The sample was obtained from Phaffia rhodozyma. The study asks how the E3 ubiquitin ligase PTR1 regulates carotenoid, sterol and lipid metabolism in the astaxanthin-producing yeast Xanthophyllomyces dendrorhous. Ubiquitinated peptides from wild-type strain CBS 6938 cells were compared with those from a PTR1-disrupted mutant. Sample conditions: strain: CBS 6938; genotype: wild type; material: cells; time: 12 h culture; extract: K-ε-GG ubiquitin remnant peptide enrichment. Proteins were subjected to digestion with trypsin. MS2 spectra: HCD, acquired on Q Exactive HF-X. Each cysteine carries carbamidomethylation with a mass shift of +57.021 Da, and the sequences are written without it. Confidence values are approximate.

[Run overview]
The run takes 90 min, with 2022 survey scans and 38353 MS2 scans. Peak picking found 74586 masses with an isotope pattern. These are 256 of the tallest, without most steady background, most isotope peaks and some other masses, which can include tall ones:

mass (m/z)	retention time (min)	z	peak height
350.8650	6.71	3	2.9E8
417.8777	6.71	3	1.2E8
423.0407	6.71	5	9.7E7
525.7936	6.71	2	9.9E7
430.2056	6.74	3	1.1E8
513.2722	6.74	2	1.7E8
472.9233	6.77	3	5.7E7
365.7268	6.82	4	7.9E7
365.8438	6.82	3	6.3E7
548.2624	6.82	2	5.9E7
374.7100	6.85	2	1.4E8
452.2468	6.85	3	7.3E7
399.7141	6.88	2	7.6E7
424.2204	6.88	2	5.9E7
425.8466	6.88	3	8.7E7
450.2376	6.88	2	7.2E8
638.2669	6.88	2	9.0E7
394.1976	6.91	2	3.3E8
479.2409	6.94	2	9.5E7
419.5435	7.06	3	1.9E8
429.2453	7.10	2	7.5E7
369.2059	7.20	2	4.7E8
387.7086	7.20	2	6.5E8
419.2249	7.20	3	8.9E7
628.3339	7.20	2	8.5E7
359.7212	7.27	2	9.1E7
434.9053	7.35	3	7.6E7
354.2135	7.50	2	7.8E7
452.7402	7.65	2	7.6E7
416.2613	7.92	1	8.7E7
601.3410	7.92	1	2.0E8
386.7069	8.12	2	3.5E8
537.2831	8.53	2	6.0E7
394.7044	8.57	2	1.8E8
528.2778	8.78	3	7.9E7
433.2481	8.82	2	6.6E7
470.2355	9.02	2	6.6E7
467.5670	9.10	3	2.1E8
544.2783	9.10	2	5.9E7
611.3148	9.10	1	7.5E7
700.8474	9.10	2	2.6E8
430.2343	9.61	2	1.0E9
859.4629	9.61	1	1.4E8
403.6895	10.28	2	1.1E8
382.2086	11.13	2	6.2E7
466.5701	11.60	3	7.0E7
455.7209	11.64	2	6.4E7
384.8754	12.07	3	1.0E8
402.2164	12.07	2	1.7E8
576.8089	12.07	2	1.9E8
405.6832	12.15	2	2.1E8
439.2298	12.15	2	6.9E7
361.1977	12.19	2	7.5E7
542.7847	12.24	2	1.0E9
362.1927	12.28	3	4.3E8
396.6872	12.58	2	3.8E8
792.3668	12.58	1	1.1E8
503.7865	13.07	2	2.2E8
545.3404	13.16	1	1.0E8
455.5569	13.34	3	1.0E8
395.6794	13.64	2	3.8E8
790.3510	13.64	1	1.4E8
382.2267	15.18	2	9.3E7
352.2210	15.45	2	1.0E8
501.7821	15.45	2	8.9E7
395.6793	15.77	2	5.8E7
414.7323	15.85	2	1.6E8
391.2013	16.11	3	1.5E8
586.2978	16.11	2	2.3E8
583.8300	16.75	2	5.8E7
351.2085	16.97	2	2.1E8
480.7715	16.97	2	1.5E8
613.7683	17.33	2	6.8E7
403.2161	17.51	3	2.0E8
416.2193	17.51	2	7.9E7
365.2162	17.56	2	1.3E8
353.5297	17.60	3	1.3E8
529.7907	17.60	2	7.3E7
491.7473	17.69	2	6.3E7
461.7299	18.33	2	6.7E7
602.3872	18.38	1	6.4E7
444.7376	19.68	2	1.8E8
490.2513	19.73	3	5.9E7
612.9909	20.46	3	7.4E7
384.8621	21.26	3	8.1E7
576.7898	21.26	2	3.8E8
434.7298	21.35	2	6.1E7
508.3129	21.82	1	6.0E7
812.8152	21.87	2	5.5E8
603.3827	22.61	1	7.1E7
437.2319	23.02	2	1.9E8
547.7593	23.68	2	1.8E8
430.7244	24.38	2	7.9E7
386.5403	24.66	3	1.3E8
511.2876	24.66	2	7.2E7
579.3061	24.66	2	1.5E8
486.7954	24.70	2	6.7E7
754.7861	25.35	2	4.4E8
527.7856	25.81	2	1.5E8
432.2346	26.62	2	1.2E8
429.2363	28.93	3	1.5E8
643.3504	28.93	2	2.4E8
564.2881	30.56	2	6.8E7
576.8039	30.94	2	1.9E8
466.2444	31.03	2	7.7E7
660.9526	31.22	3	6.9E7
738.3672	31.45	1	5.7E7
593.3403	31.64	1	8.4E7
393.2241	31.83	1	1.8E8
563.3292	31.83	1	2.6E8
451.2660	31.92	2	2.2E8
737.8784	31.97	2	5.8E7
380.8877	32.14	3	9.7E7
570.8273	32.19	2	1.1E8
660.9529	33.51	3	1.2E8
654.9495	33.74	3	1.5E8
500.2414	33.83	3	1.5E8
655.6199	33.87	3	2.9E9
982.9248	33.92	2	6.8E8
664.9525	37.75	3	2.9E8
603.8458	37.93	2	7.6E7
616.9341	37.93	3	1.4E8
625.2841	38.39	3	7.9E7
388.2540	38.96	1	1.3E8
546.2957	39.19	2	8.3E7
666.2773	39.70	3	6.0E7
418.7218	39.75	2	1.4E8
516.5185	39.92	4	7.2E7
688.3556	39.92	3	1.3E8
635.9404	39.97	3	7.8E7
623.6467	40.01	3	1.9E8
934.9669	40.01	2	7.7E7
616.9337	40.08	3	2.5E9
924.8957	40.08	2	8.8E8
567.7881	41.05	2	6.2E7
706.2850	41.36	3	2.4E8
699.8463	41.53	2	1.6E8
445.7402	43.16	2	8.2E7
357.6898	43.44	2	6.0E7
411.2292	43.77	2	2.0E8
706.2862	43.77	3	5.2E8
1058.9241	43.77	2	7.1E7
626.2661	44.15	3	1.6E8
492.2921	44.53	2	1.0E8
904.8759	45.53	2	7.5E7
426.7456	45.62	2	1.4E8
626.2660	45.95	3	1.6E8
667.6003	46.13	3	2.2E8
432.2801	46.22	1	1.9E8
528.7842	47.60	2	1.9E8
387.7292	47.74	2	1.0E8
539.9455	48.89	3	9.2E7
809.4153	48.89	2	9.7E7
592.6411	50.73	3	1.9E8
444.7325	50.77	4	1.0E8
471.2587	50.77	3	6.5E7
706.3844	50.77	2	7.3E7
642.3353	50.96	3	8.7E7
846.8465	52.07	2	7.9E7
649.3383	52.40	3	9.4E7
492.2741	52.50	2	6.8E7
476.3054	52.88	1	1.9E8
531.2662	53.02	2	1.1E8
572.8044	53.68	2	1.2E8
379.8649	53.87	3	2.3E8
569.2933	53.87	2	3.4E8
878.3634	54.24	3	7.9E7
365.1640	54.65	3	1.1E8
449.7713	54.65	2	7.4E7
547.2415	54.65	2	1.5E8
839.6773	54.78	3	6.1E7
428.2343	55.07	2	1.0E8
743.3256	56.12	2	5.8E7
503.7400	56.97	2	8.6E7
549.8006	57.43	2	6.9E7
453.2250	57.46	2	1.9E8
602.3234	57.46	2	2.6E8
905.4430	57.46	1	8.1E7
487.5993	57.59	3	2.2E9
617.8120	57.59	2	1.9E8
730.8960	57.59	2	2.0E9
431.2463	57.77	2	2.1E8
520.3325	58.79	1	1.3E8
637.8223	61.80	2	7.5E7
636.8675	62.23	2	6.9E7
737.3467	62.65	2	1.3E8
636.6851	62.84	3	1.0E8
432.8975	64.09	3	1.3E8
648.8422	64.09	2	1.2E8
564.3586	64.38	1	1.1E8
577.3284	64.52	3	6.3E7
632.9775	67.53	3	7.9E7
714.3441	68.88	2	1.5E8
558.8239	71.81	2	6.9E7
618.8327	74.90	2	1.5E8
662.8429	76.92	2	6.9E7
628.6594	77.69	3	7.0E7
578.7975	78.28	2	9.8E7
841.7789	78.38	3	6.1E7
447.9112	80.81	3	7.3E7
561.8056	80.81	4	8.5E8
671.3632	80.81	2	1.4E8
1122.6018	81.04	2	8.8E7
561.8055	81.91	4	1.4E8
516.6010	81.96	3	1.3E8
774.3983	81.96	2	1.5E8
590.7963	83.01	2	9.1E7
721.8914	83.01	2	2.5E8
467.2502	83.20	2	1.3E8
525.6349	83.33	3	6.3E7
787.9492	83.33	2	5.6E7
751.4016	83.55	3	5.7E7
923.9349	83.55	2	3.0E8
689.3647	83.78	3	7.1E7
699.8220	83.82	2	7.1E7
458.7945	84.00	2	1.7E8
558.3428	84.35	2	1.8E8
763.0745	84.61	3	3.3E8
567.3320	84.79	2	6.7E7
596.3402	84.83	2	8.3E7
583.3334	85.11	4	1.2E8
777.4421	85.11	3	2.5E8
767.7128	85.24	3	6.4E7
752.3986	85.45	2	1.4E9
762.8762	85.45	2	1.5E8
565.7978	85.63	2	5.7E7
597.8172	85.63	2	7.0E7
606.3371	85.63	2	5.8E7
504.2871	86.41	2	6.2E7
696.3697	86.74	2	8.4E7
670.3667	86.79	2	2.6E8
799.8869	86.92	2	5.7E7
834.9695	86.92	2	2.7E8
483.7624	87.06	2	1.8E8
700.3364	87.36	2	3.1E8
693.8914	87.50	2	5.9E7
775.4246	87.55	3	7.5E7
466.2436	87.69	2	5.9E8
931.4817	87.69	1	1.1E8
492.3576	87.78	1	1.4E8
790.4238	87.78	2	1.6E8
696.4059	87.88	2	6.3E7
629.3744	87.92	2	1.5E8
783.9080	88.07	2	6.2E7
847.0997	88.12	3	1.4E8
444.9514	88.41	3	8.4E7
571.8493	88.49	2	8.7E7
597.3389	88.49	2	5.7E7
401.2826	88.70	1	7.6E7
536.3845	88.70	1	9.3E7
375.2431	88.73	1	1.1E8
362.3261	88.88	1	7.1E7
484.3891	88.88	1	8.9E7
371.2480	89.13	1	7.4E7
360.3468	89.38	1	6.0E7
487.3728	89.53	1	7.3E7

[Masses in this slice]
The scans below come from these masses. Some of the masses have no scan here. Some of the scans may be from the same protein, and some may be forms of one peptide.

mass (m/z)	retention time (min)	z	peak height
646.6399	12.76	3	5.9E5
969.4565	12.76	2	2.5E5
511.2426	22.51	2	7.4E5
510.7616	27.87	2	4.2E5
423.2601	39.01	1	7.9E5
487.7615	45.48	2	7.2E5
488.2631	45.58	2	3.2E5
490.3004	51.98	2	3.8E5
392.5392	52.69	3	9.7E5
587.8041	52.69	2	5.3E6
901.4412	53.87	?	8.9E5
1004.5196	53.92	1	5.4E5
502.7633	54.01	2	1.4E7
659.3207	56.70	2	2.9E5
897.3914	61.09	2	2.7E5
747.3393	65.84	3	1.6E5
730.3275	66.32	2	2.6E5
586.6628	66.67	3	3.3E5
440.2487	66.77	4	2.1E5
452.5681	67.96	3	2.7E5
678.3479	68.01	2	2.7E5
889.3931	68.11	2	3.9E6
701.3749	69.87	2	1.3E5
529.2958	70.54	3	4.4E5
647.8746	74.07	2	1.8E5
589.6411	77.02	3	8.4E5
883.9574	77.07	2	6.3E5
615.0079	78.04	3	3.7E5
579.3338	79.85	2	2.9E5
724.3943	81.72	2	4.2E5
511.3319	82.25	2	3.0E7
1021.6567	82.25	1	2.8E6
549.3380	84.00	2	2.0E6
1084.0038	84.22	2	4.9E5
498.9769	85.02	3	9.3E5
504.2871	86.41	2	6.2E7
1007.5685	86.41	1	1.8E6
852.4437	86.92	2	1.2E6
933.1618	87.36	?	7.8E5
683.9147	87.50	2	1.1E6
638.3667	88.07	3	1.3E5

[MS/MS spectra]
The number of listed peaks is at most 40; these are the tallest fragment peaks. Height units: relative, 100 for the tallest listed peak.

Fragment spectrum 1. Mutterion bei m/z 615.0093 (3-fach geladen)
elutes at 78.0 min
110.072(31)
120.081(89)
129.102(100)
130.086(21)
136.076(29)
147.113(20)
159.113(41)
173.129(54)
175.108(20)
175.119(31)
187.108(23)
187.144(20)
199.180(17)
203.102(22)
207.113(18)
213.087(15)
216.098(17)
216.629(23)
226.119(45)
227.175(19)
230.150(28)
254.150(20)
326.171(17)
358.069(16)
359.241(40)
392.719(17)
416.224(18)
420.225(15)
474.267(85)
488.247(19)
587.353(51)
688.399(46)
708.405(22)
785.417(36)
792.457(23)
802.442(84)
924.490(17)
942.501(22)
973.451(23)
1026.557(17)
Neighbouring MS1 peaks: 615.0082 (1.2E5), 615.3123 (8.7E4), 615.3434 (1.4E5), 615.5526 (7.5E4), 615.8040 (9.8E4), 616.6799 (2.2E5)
Assigned peaks: 120.081 = imm. F, 159.113 = internal-SV-CO, 175.119 = y1, 187.108 = internal-SV, 216.098 = internal-NT, 226.119 = internal-PQ, 230.150 = b2, 254.150 = internal-PGV, 359.241 = y3, 392.719 = y7-H2O++, 474.267 = y4, 488.247 = internal-PGVFS, 587.353 = y5, 688.399 = y6, 708.405 = b7, 785.417 = y7-NH3, 802.442 = y7, 924.490 = b9-H2O, 942.501 = b9
Ranked matches:
* TKPQPGVFSVNTIDIAR	99%

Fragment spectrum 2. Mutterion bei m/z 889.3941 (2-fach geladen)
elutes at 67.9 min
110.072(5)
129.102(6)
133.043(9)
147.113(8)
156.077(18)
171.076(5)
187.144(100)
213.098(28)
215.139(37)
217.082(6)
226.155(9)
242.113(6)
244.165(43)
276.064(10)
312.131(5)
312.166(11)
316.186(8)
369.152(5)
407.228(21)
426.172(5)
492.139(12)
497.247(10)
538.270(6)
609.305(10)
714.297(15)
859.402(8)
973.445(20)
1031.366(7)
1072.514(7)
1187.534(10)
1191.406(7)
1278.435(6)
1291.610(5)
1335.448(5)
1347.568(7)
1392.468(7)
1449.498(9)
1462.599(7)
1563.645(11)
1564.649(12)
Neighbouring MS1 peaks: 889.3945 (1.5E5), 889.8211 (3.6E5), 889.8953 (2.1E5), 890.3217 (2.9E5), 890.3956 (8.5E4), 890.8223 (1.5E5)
Assigned peaks: 129.102 = y1-H2O, 133.043 = imm. C(cam), 147.113 = y1, 187.144 = a2, 215.139 = b2, 217.082 = internal-TD, 226.155 = y2-H2O, 244.165 = y2, 276.064 = internal-DC, 316.186 = b3, 407.228 = y3, 492.139 = internal-TDCD, 538.270 = y4, 609.305 = y5, 859.402 = y7, 973.445 = y8, 1072.514 = y9, 1187.534 = y10, 1347.568 = y11, 1462.599 = y12, 1563.645 = y13, 1564.649 = y13 13C
Ranked matches:
* TITDCDVNSYAMYPK	99%

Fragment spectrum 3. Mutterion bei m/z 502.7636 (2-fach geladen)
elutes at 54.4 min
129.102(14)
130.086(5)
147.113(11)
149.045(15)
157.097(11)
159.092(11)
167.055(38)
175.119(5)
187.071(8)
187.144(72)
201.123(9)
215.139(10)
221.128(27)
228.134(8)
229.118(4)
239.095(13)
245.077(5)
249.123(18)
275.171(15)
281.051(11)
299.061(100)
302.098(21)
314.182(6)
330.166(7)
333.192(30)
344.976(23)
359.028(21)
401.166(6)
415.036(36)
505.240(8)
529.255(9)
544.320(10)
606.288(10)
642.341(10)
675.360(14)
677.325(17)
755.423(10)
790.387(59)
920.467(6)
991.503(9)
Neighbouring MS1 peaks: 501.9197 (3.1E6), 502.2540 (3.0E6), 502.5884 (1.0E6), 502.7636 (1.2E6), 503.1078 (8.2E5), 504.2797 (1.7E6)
Assigned peaks: 175.119 = y1, 187.144 = a2, 215.139 = b2, 330.166 = b3, 544.320 = y5, 675.360 = y6, 790.387 = y7
Ranked matches:
* TIDMANIAR	99%

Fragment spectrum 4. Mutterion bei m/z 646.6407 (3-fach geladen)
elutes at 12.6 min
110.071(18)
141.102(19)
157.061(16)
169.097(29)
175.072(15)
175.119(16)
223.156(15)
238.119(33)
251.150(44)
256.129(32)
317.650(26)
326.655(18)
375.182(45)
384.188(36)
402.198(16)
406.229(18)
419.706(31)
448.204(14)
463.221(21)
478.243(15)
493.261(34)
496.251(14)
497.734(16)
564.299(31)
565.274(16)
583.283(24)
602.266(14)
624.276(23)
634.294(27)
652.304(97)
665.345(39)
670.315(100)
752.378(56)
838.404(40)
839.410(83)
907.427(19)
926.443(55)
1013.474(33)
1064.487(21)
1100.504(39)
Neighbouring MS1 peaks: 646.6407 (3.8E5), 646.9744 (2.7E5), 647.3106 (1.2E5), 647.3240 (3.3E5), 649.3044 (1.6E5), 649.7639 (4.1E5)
Assigned peaks: 110.071 = imm. H, 141.102 = internal-PA-CO, 157.061 = internal-SS-H2O, 169.097 = internal-PA, 175.072 = internal-SS, 223.156 = a2, 238.119 = internal-SPA-H2O, 251.150 = b2, 256.129 = internal-SPA, 326.655 = b7-H2O++, 375.182 = b8-H2O++, 384.188 = b8++, 406.229 = y4, 419.706 = b9++, 463.221 = b10++, 478.243 = b5-H2O, 493.261 = y5, 496.251 = b5, 497.734 = b11-H2O++, 564.299 = y6, 565.274 = b6-H2O, 583.283 = b6, 652.304 = b7-H2O, 665.345 = y7, 670.315 = b7, 752.378 = y8, 838.404 = b9, 839.410 = y9, 907.427 = b10-H2O, 926.443 = y10, 1013.474 = y11, 1100.504 = y12
Ranked matches:
* HLSSASSPASSSSSTASSTAK	99%

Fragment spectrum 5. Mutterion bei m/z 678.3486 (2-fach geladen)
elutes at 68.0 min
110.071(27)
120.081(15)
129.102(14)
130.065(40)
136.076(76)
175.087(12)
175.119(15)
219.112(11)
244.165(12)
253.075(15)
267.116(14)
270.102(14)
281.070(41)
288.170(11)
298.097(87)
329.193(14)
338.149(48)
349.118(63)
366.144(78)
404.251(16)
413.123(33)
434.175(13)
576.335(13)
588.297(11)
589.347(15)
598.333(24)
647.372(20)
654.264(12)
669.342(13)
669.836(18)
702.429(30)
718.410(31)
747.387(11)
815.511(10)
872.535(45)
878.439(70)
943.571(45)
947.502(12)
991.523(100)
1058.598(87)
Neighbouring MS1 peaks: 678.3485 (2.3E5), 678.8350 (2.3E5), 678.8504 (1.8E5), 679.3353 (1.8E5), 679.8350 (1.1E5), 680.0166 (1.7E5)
Assigned peaks: 110.071 = imm. H, 120.081 = imm. F, 175.119 = y1, 270.102 = a2, 298.097 = b2, 329.193 = y3, 413.123 = b3, 589.347 = y5, 598.333 = y11++, 654.264 = b6, 669.342 = precursor-H2O++, 669.836 = precursor-NH3++, 702.429 = y6, 815.511 = y7, 872.535 = y8, 943.571 = y9, 1058.598 = y10
Ranked matches:
* CHDAGIIFIGPR	99%

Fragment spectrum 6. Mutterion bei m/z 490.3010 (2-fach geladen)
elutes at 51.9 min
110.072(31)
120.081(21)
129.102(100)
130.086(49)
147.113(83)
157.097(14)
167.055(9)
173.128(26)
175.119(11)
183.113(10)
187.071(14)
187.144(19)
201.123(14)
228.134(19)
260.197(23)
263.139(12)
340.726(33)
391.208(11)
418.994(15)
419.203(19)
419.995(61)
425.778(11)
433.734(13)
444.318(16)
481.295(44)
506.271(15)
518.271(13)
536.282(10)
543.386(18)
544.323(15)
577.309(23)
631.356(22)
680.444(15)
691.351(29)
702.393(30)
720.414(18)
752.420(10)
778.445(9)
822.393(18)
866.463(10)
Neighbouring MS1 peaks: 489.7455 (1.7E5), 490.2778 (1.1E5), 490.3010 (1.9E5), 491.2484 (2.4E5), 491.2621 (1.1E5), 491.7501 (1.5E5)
Assigned peaks: 110.072 = imm. H, 129.102 = y1-H2O, 130.086 = y1-NH3, 147.113 = y1, 187.071 = b2, 260.197 = y2, 340.726 = y6++, 419.203 = b4-H2O, 425.778 = y8++, 444.318 = y4, 481.295 = precursor-H2O++, 518.271 = b5-H2O, 536.282 = b5, 543.386 = y5, 631.356 = b6-H2O, 680.444 = y6, 702.393 = b7-H2O
Ranked matches:
* EGIHVLAIK	99%

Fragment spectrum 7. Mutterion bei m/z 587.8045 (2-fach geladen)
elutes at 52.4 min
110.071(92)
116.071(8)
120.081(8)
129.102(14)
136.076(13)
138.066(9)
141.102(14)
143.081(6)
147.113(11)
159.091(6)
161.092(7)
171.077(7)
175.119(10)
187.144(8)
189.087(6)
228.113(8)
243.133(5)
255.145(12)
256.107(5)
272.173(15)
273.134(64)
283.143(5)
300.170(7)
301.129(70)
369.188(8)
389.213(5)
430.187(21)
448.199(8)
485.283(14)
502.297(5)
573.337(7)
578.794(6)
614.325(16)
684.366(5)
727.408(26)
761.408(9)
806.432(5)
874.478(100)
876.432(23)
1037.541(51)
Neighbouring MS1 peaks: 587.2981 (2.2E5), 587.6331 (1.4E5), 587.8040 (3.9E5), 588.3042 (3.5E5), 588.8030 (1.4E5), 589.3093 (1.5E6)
Assigned peaks: 110.071 = imm. H, 120.081 = imm. F, 136.076 = imm. Y, 175.119 = y1, 243.133 = internal-IE, 255.145 = y2-NH3, 272.173 = y2, 273.134 = a2, 301.129 = b2, 369.188 = y3-NH3, 430.187 = b3-H2O, 448.199 = b3, 485.283 = y4, 578.794 = precursor-H2O++, 614.325 = y5, 727.408 = y6, 874.478 = y7, 1037.541 = y8
Ranked matches:
* HYFIEVNPR	99%

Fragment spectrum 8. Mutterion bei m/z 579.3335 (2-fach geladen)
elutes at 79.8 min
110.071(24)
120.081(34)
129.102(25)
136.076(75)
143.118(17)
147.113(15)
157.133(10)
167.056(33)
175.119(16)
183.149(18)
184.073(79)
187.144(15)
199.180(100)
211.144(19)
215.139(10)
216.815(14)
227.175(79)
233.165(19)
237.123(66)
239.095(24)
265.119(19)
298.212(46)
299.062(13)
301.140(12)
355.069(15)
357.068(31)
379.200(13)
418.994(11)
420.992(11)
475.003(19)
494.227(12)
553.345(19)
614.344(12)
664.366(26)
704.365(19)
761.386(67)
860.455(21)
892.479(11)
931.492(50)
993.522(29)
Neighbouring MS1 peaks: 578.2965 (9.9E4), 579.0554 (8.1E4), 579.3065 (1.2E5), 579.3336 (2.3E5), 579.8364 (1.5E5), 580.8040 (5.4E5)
Assigned peaks: 129.102 = y1-H2O, 147.113 = y1, 199.180 = a2, 227.175 = b2, 298.212 = b3, 379.200 = y3, 494.227 = y4, 704.365 = y6, 761.386 = y7, 860.455 = y8, 931.492 = y9
Ranked matches:
* LLAVGPIDMTK	99%

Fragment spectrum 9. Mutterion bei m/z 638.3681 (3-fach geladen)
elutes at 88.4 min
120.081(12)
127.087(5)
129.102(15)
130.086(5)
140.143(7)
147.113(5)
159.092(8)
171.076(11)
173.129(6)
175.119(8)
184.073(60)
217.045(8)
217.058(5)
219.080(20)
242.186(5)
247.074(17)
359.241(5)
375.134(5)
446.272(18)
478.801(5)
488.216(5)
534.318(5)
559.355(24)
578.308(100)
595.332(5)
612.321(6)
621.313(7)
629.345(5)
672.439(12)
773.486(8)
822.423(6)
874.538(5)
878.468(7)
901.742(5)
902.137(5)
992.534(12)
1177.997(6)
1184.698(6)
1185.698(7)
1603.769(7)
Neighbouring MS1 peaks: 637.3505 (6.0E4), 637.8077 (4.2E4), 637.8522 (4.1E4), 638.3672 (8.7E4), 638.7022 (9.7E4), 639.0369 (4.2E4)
Assigned peaks: 175.119 = y1, 219.080 = a2, 247.074 = b2, 359.241 = y3, 375.134 = b4, 446.272 = y4, 488.216 = b5, 559.355 = y5, 612.321 = b13-H2O++, 672.439 = y6, 773.486 = y7, 874.538 = y8, 1184.698 = y12, 1185.698 = y12 13C
Ranked matches:
* DMAGLLKPAAATTLISAIR	99%

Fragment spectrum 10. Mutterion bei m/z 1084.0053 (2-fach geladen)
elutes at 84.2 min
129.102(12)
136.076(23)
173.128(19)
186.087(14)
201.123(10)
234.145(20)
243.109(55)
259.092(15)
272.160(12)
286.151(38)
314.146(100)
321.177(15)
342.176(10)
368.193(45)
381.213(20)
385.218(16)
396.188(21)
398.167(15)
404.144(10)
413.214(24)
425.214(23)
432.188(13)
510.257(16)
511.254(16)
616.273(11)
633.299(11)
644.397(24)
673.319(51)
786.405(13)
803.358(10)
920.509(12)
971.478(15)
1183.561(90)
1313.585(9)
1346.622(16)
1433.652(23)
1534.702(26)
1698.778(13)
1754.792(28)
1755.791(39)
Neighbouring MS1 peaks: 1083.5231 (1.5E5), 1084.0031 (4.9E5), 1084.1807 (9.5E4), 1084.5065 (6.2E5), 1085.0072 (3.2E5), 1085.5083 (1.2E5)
Assigned peaks: 129.102 = y1-H2O, 136.076 = imm. Y, 186.087 = internal-AN, 234.145 = y2, 243.109 = b3, 286.151 = a4, 314.146 = b4, 342.176 = internal-NAVG, 381.213 = y3, 385.218 = a5, 396.188 = b5-NH3, 398.167 = internal-PDNA, 413.214 = b5, 510.257 = y4, 511.254 = internal-PDNAI, 616.273 = b7-NH3, 633.299 = b7, 673.319 = y5, 786.405 = y6, 971.478 = y8, 1183.561 = y10, 1346.622 = y11, 1433.652 = y12, 1534.702 = y13, 1754.792 = y15, 1755.791 = y15 13C
Ranked matches:
* GANAVGYTSYPDNAIYEFSK	99%

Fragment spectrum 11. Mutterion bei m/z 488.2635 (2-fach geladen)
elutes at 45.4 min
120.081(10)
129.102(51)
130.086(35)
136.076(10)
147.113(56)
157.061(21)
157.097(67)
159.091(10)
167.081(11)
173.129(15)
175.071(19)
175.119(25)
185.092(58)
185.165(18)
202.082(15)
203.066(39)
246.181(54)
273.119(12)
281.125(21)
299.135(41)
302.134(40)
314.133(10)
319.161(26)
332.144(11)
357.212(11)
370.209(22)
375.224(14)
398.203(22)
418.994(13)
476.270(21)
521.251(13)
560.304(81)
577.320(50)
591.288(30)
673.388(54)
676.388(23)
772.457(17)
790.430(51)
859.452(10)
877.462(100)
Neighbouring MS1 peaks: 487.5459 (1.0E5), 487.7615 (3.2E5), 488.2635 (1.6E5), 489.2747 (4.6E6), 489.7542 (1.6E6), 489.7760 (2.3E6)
Assigned peaks: 129.102 = y1-H2O, 130.086 = y1-NH3, 147.113 = y1, 175.071 = a2, 203.066 = b2, 302.134 = b3, 319.161 = y3, 560.304 = y6, 673.388 = y7, 772.457 = y8
Ranked matches:
* SDVIAGLGDK at M+1	99%

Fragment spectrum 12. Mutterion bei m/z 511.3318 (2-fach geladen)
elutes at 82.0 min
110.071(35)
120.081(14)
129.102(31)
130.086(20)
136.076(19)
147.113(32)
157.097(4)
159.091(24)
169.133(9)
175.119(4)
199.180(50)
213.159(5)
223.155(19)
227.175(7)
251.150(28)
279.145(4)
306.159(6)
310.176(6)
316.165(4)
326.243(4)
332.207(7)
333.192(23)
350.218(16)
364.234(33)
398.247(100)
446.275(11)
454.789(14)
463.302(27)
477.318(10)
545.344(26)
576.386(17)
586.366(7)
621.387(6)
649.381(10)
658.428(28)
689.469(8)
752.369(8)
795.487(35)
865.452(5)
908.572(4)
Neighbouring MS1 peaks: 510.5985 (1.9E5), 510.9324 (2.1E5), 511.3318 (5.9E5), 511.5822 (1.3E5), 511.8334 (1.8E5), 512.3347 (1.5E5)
Assigned peaks: 110.071 = imm. H, 129.102 = y1-H2O, 130.086 = y1-NH3, 147.113 = y1, 159.091 = imm. W, 199.180 = a2, 213.159 = internal-IV, 223.155 = internal-IH-CO, 227.175 = b2, 251.150 = internal-IH, 316.165 = y2-NH3, 326.243 = internal-IVL, 333.192 = y2, 350.218 = internal-HIV, 364.234 = b3, 398.247 = y6++, 446.275 = y3, 454.789 = y7++, 463.302 = internal-IHIV, 477.318 = b4, 545.344 = y4, 576.386 = b5, 658.428 = y5, 689.469 = b6, 795.487 = y6, 908.572 = y7
Ranked matches:
* IIHIVLWK	99%

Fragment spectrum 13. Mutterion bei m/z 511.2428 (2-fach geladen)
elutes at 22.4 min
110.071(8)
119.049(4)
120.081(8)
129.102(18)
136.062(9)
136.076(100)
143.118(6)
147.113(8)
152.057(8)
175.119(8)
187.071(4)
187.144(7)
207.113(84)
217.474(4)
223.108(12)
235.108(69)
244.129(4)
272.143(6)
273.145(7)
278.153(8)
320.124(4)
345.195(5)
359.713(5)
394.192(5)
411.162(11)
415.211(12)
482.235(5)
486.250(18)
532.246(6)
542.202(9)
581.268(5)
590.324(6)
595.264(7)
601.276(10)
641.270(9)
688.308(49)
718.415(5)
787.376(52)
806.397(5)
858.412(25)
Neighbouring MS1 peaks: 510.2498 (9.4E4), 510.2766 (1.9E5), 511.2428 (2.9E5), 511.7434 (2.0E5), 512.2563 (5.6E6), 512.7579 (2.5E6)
Assigned peaks: 110.071 = imm. H, 129.102 = y1-H2O, 136.076 = imm. Y, 147.113 = y1, 187.071 = internal-DA, 207.113 = a2, 235.108 = b2, 278.153 = y2, 394.192 = y7++, 411.162 = internal-SDAH, 415.211 = y3, 486.250 = y4, 601.276 = y5, 688.308 = y6, 787.376 = y7, 858.412 = y8
Ranked matches:
* YAVSDAHMK	99%

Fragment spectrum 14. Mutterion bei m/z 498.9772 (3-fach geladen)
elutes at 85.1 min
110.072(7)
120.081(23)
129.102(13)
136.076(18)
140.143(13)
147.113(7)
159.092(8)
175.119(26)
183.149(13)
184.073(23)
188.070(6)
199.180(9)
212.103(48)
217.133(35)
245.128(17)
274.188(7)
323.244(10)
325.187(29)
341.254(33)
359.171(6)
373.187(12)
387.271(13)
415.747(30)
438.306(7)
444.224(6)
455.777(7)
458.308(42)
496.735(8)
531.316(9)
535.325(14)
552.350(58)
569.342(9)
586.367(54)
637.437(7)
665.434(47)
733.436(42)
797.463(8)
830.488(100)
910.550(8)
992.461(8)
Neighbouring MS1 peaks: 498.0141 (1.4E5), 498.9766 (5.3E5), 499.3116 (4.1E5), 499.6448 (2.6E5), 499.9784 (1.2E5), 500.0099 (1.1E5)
Assigned peaks: 120.081 = imm. F, 175.119 = y1, 212.103 = internal-PN, 217.133 = internal-PF-CO, 245.128 = internal-PF, 274.188 = y2, 323.244 = b3-H2O, 325.187 = internal-PNI, 341.254 = b3, 373.187 = internal-PFQ, 387.271 = y3, 415.747 = y7++, 438.306 = b4, 444.224 = internal-PFQA, 458.308 = y4, 535.325 = b5-NH3, 552.350 = b5, 569.342 = y5-NH3, 586.367 = y5, 637.437 = a6, 665.434 = b6, 733.436 = y6, 830.488 = y7
Ranked matches:
* KLVPNIPFQALVR	99%

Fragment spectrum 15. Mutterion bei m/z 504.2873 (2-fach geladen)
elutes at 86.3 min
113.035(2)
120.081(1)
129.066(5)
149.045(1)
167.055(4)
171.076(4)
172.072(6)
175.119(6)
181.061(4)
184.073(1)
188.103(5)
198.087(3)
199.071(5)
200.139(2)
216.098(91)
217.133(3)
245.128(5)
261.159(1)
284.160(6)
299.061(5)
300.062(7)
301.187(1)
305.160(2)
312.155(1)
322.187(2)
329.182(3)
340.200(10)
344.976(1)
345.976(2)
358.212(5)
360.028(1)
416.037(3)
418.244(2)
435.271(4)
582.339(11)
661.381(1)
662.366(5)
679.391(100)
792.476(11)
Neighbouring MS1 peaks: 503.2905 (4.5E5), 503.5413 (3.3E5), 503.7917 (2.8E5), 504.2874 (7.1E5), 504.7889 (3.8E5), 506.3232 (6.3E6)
Assigned peaks: 120.081 = imm. F, 175.119 = y1, 188.103 = a2, 198.087 = b2-H2O, 199.071 = b2-NH3, 216.098 = b2, 217.133 = internal-PF-CO, 245.128 = internal-PF, 261.159 = internal-FL, 301.187 = a3, 305.160 = y2-NH3, 312.155 = b3-NH3, 322.187 = y2, 329.182 = b3, 340.200 = y5++, 358.212 = internal-IPF, 418.244 = y3-NH3, 435.271 = y3, 582.339 = y4, 662.366 = y5-NH3, 679.391 = y5, 792.476 = y6
Ranked matches:
* TNIPFLFR	99%

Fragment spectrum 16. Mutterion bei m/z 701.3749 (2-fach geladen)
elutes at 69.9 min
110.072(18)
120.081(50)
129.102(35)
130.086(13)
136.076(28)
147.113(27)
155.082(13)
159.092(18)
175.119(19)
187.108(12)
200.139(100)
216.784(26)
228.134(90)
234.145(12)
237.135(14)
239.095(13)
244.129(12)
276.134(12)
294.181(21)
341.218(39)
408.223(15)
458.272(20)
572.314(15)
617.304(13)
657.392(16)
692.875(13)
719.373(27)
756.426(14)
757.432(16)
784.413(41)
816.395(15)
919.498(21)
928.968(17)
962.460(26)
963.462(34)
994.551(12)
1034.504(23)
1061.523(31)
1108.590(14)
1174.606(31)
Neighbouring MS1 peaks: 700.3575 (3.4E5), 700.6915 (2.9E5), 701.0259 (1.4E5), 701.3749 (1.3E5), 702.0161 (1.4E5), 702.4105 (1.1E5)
Assigned peaks: 120.081 = imm. F, 129.102 = y1-H2O, 130.086 = y1-NH3, 147.113 = y1, 155.082 = internal-GP, 200.139 = a2, 228.134 = b2, 341.218 = b3, 719.373 = y7, 962.460 = y9, 1061.523 = y10, 1174.606 = y11
Ranked matches:
* NIIVNEGPEAFAK	90%

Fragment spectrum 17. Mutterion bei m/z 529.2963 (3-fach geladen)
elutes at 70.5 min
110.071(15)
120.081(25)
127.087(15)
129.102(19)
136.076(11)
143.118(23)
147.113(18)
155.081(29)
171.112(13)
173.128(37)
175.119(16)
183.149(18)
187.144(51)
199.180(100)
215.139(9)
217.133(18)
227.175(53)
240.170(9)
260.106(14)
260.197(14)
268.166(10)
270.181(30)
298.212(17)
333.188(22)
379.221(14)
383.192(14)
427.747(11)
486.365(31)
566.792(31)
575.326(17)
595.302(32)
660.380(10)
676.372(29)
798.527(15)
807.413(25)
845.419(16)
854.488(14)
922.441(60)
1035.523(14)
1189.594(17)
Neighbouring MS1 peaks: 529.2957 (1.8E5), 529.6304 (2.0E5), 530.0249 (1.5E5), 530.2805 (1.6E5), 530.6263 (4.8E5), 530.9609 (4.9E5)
Compared with scan 8, this peptide measures about 428.21 Da heavier. Recurring here: that scan's b2 and b3. Moved by the same mass: scan 8's y1 to 575.326 (y4 here), y3 to 807.413 (y6 here), y4 to 922.441 (y7 here), y7 to 1189.594 (y10 here).
Assigned peaks: 127.087 = internal-GP-CO, 143.118 = internal-AV-CO, 155.081 = internal-GP, 171.112 = internal-AV, 175.119 = y1, 199.180 = a2, 227.175 = b2, 268.166 = internal-GPI, 298.212 = b3, 333.188 = y3, 383.192 = internal-GPID, 566.792 = y9++, 575.326 = y4, 595.302 = y10++, 676.372 = y5, 807.413 = y6, 922.441 = y7, 1035.523 = y8, 1189.594 = y10
Ranked matches:
* LLAVGPIDMTK(+114.04)GTR	99%

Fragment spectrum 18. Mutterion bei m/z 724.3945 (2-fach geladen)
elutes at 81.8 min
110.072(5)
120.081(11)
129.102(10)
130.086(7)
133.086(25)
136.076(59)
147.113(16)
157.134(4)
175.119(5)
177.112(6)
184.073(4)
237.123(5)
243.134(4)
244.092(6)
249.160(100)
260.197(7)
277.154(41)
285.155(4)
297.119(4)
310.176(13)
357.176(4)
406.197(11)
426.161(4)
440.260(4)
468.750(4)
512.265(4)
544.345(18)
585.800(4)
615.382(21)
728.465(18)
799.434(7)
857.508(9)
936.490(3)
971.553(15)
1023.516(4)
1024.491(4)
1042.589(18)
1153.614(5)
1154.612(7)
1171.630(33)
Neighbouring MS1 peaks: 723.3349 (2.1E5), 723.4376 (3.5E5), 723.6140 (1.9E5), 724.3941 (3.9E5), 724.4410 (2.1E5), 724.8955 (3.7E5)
Assigned peaks: 129.102 = y1-H2O, 130.086 = y1-NH3, 136.076 = imm. Y, 147.113 = y1, 243.134 = internal-IE, 244.092 = internal-NE, 249.160 = a2, 260.197 = y2, 277.154 = b2, 285.155 = internal-GNI, 357.176 = internal-NEL, 406.197 = b3, 544.345 = y5, 615.382 = y6, 728.465 = y7, 857.508 = y8, 971.553 = y9, 1042.589 = y10, 1153.614 = y11-H2O, 1154.612 = y11-NH3, 1171.630 = y11
Ranked matches:
* YIEANELAGNIIK	99%

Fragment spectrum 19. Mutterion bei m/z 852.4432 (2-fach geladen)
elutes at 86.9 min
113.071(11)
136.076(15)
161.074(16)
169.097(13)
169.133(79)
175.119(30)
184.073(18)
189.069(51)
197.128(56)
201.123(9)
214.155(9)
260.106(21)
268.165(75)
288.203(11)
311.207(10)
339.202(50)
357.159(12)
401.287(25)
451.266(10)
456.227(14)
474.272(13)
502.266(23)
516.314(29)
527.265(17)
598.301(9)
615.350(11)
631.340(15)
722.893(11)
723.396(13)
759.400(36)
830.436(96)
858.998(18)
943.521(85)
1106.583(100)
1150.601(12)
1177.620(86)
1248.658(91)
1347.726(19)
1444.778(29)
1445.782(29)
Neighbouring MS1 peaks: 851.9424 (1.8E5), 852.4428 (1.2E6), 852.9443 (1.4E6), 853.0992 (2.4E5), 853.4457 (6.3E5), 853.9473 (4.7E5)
Assigned peaks: 136.076 = imm. Y, 161.074 = a2, 169.097 = internal-AP, 169.133 = internal-PV-CO, 175.119 = y1, 189.069 = b2, 197.128 = internal-PV, 260.106 = b3, 268.165 = internal-APV, 288.203 = y2, 339.202 = internal-APVA, 357.159 = b4, 401.287 = y3, 456.227 = b5, 502.266 = internal-PVAAY, 516.314 = y4, 527.265 = b6, 598.301 = b7, 615.350 = internal-PVAAYL, 631.340 = y5, 722.893 = y13++, 723.396 = y13++ 13C, 759.400 = y6, 830.436 = y7, 943.521 = y8, 1106.583 = y9, 1177.620 = y10, 1248.658 = y11, 1347.726 = y12, 1444.778 = y13, 1445.782 = y13 13C
Ranked matches:
* GMAPVAAYLAQDDIIR	99%

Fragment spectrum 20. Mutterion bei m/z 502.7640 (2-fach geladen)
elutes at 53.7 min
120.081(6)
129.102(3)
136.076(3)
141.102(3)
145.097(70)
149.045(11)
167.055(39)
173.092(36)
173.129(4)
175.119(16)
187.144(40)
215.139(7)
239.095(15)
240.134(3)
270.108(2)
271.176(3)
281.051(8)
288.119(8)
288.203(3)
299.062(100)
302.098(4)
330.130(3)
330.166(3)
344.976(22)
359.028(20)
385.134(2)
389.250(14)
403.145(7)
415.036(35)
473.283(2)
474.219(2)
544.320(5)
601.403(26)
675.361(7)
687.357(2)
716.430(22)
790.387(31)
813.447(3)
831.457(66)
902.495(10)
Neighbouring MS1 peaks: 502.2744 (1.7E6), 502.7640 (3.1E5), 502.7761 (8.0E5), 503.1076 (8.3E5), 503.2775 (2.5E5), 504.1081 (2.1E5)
Same precursor as scan 3. The peaks in common include that scan's b2, b3, y1, y5, y6 and y7.
Assigned peaks: 175.119 = y1, 187.144 = a2, 215.139 = b2, 330.166 = b3, 473.283 = y4, 544.320 = y5, 675.361 = y6, 790.387 = y7
Ranked matches:
* TIDMANIAR	95%
Apparently also in the isolation window: TADDVLTIR, 2+, precursor 502.27. Ions: 173.092 = b2, 288.119 = b3, 288.203 = y2, 389.250 = y3, 403.145 = b4, 601.403 = y5, 716.430 = y6, 831.457 = y7, 902.495 = y8

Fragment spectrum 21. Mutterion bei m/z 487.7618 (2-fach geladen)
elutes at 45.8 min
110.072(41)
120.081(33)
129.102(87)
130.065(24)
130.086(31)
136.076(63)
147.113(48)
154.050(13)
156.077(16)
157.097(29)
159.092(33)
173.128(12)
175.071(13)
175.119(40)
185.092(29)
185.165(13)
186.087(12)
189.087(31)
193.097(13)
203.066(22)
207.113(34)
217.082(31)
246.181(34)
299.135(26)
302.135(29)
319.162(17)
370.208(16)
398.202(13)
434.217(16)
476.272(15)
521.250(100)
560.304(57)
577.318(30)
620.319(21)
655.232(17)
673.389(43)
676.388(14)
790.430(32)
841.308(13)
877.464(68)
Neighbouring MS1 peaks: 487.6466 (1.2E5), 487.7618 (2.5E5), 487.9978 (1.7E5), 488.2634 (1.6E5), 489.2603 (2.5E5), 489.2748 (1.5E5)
Assigned peaks: 129.102 = y1-H2O, 130.086 = y1-NH3, 147.113 = y1, 175.071 = a2, 203.066 = b2, 302.135 = b3, 319.162 = y3, 560.304 = y6, 673.389 = y7
Ranked matches:
* SDVIAGLGDK	85%

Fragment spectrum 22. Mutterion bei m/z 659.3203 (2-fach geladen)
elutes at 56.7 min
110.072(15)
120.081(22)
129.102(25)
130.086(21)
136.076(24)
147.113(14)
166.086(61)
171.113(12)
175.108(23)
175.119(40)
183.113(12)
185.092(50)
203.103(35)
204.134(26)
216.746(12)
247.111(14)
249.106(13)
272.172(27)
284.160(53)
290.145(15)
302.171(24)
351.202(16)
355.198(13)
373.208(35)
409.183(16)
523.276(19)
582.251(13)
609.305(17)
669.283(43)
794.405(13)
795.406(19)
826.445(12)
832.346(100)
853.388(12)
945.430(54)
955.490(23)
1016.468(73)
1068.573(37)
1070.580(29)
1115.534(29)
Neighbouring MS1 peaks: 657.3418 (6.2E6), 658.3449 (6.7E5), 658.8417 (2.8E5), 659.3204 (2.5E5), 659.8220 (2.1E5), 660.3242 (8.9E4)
Assigned peaks: 136.076 = imm. Y, 171.113 = internal-VA, 175.108 = a2, 175.119 = y1, 185.092 = b2-H2O, 203.103 = b2, 284.160 = b3-H2O, 290.145 = y2, 302.171 = b3, 355.198 = b4-H2O, 373.208 = b4, 582.251 = y4, 669.283 = y5, 832.346 = y6, 945.430 = y7, 1016.468 = y8, 1115.534 = y9
Ranked matches:
* TTVAIYSYEDR	99%

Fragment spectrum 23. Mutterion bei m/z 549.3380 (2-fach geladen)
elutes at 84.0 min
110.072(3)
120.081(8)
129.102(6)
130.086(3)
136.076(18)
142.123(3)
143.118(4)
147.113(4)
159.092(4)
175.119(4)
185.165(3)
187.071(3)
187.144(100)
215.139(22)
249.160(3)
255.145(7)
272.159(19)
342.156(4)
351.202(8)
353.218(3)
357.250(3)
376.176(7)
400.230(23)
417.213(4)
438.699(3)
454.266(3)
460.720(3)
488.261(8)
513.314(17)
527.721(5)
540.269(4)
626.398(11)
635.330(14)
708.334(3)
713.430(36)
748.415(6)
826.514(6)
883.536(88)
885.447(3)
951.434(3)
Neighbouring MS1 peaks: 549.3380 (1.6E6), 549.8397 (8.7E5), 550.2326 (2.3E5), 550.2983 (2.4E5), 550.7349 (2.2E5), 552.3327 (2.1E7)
Assigned peaks: 175.119 = y1, 187.144 = a2, 215.139 = b2, 255.145 = y2-NH3, 272.159 = b3, 400.230 = y4, 454.266 = b5-H2O, 513.314 = y5, 626.398 = y6, 713.430 = y7, 883.536 = y9
Ranked matches:
* TIGLSLLGAPR	99%

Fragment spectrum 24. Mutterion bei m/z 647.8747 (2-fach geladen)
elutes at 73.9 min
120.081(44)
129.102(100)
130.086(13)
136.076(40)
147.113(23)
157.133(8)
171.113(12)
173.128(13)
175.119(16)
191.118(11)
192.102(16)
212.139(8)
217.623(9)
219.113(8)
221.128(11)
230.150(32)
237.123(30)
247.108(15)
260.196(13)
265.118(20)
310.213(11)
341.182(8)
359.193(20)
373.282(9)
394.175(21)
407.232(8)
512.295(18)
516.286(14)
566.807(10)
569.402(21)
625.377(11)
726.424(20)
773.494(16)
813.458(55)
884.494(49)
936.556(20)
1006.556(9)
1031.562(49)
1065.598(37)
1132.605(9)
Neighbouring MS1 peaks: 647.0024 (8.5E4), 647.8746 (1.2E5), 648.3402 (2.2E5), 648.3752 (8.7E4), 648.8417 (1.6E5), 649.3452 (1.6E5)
Assigned peaks: 120.081 = imm. F, 129.102 = y1-H2O, 130.086 = y1-NH3, 136.076 = imm. Y, 147.113 = y1, 212.139 = b2-H2O, 230.150 = b2, 260.196 = y2, 310.213 = internal-PVI, 341.182 = b3-H2O, 359.193 = b3, 373.282 = y3, 569.402 = y5, 773.494 = y7, 936.556 = y8, 1065.598 = y9
Ranked matches:
* TKEYGFPVIIK	99%

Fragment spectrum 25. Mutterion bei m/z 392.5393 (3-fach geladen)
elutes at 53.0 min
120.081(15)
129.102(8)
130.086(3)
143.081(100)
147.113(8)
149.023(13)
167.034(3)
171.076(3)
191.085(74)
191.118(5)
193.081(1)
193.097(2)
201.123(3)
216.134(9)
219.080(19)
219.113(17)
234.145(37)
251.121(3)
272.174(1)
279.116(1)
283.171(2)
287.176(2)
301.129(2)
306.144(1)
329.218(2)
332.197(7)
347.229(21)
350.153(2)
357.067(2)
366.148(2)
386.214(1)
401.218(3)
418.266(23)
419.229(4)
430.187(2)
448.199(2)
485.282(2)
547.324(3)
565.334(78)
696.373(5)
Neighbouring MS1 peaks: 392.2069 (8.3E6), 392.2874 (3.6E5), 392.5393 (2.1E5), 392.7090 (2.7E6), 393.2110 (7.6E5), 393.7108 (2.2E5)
Assigned peaks: 120.081 = imm. F, 272.174 = y2, 301.129 = b2, 386.214 = y3, 430.187 = b3-H2O, 448.199 = b3, 485.282 = y4
Ranked matches:
* HYFIEVNPR at M+1	45%

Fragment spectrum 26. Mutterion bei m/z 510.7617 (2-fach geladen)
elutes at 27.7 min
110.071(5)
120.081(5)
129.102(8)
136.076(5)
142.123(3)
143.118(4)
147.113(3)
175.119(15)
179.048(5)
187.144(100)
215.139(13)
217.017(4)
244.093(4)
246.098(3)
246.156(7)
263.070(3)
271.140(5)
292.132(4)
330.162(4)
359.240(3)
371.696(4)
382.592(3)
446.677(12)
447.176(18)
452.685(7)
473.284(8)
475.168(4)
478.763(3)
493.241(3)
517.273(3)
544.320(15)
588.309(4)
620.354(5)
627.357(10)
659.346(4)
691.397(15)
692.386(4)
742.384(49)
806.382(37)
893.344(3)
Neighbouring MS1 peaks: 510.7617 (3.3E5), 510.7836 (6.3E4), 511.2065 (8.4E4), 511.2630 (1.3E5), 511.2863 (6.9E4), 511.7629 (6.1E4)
Against scan 20, this peptide measures about 16.00 Da heavier. The peaks in common include that scan's b2, b3, y1, y4 and y5. Shifted by that mass: scan 20's y7 to 806.382.
Assigned peaks: 175.119 = y1, 187.144 = a2, 215.139 = b2, 246.156 = y2, 263.070 = internal-DM(+15.99), 330.162 = b3, 359.240 = y3, 473.284 = y4, 478.763 = precursor-CH4SO++, 544.320 = y5, 627.357 = y6-CH4SO, 742.384 = y7-CH4SO, 806.382 = y7
Ranked matches:
* TIDM(+15.99)ANIAR	99%

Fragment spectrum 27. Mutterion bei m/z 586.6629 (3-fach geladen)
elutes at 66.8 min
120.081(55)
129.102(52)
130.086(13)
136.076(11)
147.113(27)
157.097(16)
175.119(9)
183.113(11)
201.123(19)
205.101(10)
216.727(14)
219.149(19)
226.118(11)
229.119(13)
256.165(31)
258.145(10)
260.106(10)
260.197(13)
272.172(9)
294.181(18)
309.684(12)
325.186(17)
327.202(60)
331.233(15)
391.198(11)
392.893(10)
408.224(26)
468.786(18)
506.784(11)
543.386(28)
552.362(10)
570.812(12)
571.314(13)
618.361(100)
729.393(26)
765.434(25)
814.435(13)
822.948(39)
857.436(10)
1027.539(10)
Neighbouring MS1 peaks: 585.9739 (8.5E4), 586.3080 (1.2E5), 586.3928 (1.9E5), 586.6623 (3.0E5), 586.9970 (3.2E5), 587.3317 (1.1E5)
Assigned peaks: 120.081 = imm. F, 129.102 = y1-H2O, 130.086 = y1-NH3, 147.113 = y1, 201.123 = a2, 226.118 = internal-QP, 229.119 = b2, 260.106 = internal-MQ, 294.181 = y2, 309.684 = y5++, 325.186 = internal-PLN, 391.198 = y3-NH3, 408.224 = y3, 506.784 = b9++, 570.812 = b10++, 571.314 = b10++ 13C, 618.361 = y5, 729.393 = y6-NH3, 765.434 = y13++, 814.435 = y14-NH3++, 822.948 = y14++
Ranked matches:
* IDKRPGLTMQPLNFK	99%

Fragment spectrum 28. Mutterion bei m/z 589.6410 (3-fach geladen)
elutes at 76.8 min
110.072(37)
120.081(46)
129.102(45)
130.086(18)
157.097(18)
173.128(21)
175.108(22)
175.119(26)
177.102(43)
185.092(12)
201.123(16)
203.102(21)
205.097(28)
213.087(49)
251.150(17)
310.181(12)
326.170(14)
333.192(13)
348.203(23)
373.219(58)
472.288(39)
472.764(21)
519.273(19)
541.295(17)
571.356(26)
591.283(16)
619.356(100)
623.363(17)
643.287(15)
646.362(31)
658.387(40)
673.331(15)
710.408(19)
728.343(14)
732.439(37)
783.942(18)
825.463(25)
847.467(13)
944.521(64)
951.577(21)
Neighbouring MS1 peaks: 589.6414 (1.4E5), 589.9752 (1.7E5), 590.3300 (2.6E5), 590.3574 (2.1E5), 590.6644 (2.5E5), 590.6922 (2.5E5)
Assigned peaks: 120.081 = imm. F, 175.119 = y1, 177.102 = a2, 205.097 = b2, 373.219 = y3, 472.288 = y4, 571.356 = y5, 658.387 = y6
Ranked matches:
* GFVDK(+114.04)YGDLSVVPTR	90%
Apparently also in the isolation window: TTFKPLHPDIPVTFR, 3+, precursor 590.33. Ions: 203.102 = b2, 619.356 = y5, 732.439 = y6, 825.463 = b7, 847.467 = y7, 944.521 = y8

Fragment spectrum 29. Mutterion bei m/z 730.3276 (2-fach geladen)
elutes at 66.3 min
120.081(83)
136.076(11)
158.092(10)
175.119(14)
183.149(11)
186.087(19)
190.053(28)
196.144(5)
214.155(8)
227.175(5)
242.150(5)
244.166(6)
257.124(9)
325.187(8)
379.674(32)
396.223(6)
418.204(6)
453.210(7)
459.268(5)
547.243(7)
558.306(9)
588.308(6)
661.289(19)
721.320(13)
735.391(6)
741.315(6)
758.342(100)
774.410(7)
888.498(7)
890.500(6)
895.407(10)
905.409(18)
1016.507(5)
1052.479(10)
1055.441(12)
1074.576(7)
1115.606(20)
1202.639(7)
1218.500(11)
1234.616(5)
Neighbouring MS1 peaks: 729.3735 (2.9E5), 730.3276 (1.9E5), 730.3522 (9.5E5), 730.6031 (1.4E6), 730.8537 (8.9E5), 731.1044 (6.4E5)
Assigned peaks: 120.081 = imm. F, 136.076 = imm. Y, 158.092 = y1-NH3, 175.119 = y1, 214.155 = a2, 242.150 = b2, 459.268 = y4, 588.308 = y5, 721.320 = precursor-H2O++, 895.407 = y7, 1055.441 = y8, 1218.500 = y9
Ranked matches:
* QLYCCFEANVR	99%

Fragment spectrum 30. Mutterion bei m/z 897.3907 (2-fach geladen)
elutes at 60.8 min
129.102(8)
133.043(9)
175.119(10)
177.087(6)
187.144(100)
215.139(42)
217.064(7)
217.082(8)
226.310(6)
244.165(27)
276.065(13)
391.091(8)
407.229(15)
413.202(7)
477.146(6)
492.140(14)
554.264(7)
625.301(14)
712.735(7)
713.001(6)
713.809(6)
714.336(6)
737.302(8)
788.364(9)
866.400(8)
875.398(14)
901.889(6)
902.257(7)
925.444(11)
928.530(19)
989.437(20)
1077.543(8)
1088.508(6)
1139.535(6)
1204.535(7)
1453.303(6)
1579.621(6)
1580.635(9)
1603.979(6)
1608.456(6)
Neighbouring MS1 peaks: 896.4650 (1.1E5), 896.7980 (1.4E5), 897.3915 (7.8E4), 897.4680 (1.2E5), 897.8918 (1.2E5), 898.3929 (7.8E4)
Against scan 2, the neutral mass is about 15.99 Da heavier. The peaks in common include that scan's b2, y2 and y3. Shifted by that mass: that scan's y4 to 554.264, y5 to 625.301, y7 to 875.398, y8 to 989.437, y9 to 1088.508.
Assigned peaks: 129.102 = y1-H2O, 133.043 = imm. C(cam), 187.144 = a2, 215.139 = b2, 217.082 = internal-TD, 244.165 = y2, 276.065 = internal-DC, 391.091 = internal-DCD, 407.229 = y3, 413.202 = b4-H2O, 492.140 = internal-TDCD, 554.264 = y4, 625.301 = y5, 788.364 = y6, 875.398 = y7, 925.444 = y8-CH4SO, 989.437 = y8, 1088.508 = y9, 1139.535 = y10-CH4SO
Ranked matches:
* TITDCDVNSYAM(+15.99)YPK	99%

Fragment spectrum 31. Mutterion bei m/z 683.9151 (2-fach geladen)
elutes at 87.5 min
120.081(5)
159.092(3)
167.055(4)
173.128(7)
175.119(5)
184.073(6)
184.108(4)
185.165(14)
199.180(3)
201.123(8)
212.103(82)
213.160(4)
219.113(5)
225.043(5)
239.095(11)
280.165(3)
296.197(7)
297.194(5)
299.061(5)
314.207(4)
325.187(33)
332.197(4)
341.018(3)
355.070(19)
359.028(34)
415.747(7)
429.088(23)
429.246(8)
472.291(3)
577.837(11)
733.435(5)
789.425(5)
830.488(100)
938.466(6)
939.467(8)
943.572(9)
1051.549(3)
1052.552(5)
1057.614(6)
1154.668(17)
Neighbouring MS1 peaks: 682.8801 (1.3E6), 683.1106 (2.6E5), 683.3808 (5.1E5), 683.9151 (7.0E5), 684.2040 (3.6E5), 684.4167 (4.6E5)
Against scan 14, this peptide measures about 128.09 Da lighter. Shared peaks include scan 14's y1, y6, y7 and y7++. Moved by the same mass: scan 14's b3 to 213.160 (b2 here).
Assigned peaks: 120.081 = imm. F, 175.119 = y1, 185.165 = a2, 213.160 = b2, 325.187 = internal-PNI, 415.747 = y7++, 472.291 = y8++, 577.837 = y10++, 733.435 = y6, 830.488 = y7, 943.572 = y8, 1057.614 = y9, 1154.668 = y10
Ranked matches:
* LVPNIPFQALVR	99%

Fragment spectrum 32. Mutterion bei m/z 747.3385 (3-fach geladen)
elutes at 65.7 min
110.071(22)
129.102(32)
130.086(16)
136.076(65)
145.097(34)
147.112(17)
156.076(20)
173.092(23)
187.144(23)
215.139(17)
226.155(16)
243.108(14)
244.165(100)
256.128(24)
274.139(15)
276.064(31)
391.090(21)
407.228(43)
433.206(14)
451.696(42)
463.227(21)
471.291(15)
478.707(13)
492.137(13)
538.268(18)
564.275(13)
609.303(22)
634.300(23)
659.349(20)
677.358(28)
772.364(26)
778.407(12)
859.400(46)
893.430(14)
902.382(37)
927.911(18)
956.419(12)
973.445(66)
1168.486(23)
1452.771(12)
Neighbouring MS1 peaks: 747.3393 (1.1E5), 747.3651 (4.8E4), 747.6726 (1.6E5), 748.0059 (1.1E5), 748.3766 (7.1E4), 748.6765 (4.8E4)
Against scan 2, this peptide measures about 462.22 Da heavier. Recurring here: scan 2's y1, y2, y3, y4, y5, y7 and y8. Moved by the same mass: that scan's b2 to 677.358 (b5 here), b3 to 778.407 (b6 here).
Assigned peaks: 129.102 = y1-H2O, 130.086 = y1-NH3, 136.076 = imm. Y, 147.112 = y1, 187.144 = internal-TI-CO, 215.139 = internal-TI, 226.155 = y2-H2O, 244.165 = y2, 276.064 = internal-DC, 391.090 = internal-DCD, 407.228 = y3, 463.227 = b3, 478.707 = y8-NH3++, 492.137 = internal-TDCD, 538.268 = y4, 564.275 = b4, 609.303 = y5, 659.349 = b5-H2O, 677.358 = b5, 772.364 = y6, 778.407 = b6, 859.400 = y7, 893.430 = b7, 956.419 = y8-NH3, 973.445 = y8, 1168.486 = b9
Ranked matches:
* YGK(+114.04)TITDCDVNSYAMYPK	99%

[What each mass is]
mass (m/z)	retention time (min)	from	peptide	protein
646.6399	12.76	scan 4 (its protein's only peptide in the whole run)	HLSSASSPASSSSSTASSTAK	Uncharacterized conserved protein (A0A0F7SNM7) (rests on one peptide)
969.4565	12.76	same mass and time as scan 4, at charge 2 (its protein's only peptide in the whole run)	HLSSASSPASSSSSTASSTAK	Uncharacterized conserved protein (A0A0F7SNM7) (rests on one peptide)
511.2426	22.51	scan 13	YAVSDAHMK	Stress responsive alpha-beta barrel (A0A0F7SEJ0)
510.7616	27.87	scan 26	TIDM(+15.99)ANIAR	Pyruvate carboxylase (A0A0F7SPN6)
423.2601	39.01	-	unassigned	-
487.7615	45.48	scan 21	SDVIAGLGDK	Pyruvate carboxylase (A0A0F7SPN6)
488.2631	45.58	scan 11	SDVIAGLGDK at M+1	Pyruvate carboxylase (A0A0F7SPN6)
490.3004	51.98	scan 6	EGIHVLAIK	Pyruvate carboxylase (A0A0F7SPN6)
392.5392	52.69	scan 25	HYFIEVNPR at M+1 (only a guess)	Pyruvate carboxylase (A0A0F7SPN6), if the peptide is right
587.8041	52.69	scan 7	HYFIEVNPR	Pyruvate carboxylase (A0A0F7SPN6)
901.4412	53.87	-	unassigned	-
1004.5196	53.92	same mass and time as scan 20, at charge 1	TIDMANIAR	Pyruvate carboxylase (A0A0F7SPN6)
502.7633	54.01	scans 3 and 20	TIDMANIAR	Pyruvate carboxylase (A0A0F7SPN6)
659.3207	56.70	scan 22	TTVAIYSYEDR	Pyruvate carboxylase (A0A0F7SPN6)
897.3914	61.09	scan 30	TITDCDVNSYAM(+15.99)YPK	Pyruvate carboxylase (A0A0F7SPN6)
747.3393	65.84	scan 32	YGK(+114.04)TITDCDVNSYAMYPK	Pyruvate carboxylase (A0A0F7SPN6)
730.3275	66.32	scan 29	QLYCCFEANVR	Pyruvate carboxylase (A0A0F7SPN6)
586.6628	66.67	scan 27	IDKRPGLTMQPLNFK	Pyruvate carboxylase (A0A0F7SPN6)
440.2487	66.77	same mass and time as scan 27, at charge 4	IDKRPGLTMQPLNFK	Pyruvate carboxylase (A0A0F7SPN6)
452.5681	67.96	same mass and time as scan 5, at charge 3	CHDAGIIFIGPR	Pyruvate carboxylase (A0A0F7SPN6)
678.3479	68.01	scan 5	CHDAGIIFIGPR	Pyruvate carboxylase (A0A0F7SPN6)
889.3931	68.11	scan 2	TITDCDVNSYAMYPK	Pyruvate carboxylase (A0A0F7SPN6)
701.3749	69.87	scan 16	NIIVNEGPEAFAK	Pyruvate carboxylase (A0A0F7SPN6)
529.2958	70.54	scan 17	LLAVGPIDMTK(+114.04)GTR	Pyruvate carboxylase (A0A0F7SPN6)
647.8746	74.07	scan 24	TKEYGFPVIIK	Pyruvate carboxylase (A0A0F7SPN6)
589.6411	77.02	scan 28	GFVDK(+114.04)YGDLSVVPTR	Pyruvate carboxylase (A0A0F7SPN6)
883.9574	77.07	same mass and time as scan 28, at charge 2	GFVDK(+114.04)YGDLSVVPTR	Pyruvate carboxylase (A0A0F7SPN6)
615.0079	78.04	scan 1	TKPQPGVFSVNTIDIAR	NADH:ubiquinone oxidoreductase intermediate-associated protein 30 (A0A0F7SUK3)
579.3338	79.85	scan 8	LLAVGPIDMTK	Pyruvate carboxylase (A0A0F7SPN6)
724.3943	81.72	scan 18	YIEANELAGNIIK	Pyruvate carboxylase (A0A0F7SPN6)
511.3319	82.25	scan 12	IIHIVLWK	Stress responsive alpha-beta barrel (A0A0F7SEJ0)
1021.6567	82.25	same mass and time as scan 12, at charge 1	IIHIVLWK	Stress responsive alpha-beta barrel (A0A0F7SEJ0)
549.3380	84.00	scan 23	TIGLSLLGAPR	NADH:ubiquinone oxidoreductase intermediate-associated protein 30 (A0A0F7SUK3)
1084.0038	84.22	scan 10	GANAVGYTSYPDNAIYEFSK	Pyruvate carboxylase (A0A0F7SPN6)
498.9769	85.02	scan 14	KLVPNIPFQALVR	Pyruvate carboxylase (A0A0F7SPN6)
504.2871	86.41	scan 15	TNIPFLFR	Pyruvate carboxylase (A0A0F7SPN6)
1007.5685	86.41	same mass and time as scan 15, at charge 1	TNIPFLFR	Pyruvate carboxylase (A0A0F7SPN6)
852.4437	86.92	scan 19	GMAPVAAYLAQDDIIR	Pyruvate carboxylase (A0A0F7SPN6)
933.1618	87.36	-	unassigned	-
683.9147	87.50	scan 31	LVPNIPFQALVR	Pyruvate carboxylase (A0A0F7SPN6)
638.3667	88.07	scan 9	DMAGLLKPAAATTLISAIR	Pyruvate carboxylase (A0A0F7SPN6)

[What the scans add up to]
- Scans 1 and 23: 2 peptides of NADH:ubiquinone oxidoreductase intermediate-associated protein 30 (A0A0F7SUK3, Phaffia rhodozyma). These scans cover residues 120-136 and 219-229 of its 384 residues.
- Scans 2, 3, 5, 6, 7, 8, 9, 10, 11, 14, 15, 16, 17, 18, 19, 20, 21, 22, 24, 26, 27, 28, 29, 30, 31 and 32: 22 peptides of Pyruvate carboxylase (A0A0F7SPN6, Phaffia rhodozyma). These scans cover residues 72-82, 99-114, 141-162, 194-204, 330-338, 467-474, 564-576, 605-613, 653-685, 754-781, 864-874, 913-925, 993-1007, 1017-1034, 1041-1055 and 1081-1094 of its 1198 residues. Scan 25 may belong here too.
- Scans 12 and 13: 2 peptides of Stress responsive alpha-beta barrel (A0A0F7SEJ0, Phaffia rhodozyma). These scans cover residues 4-11 and 79-87 of its 108 residues.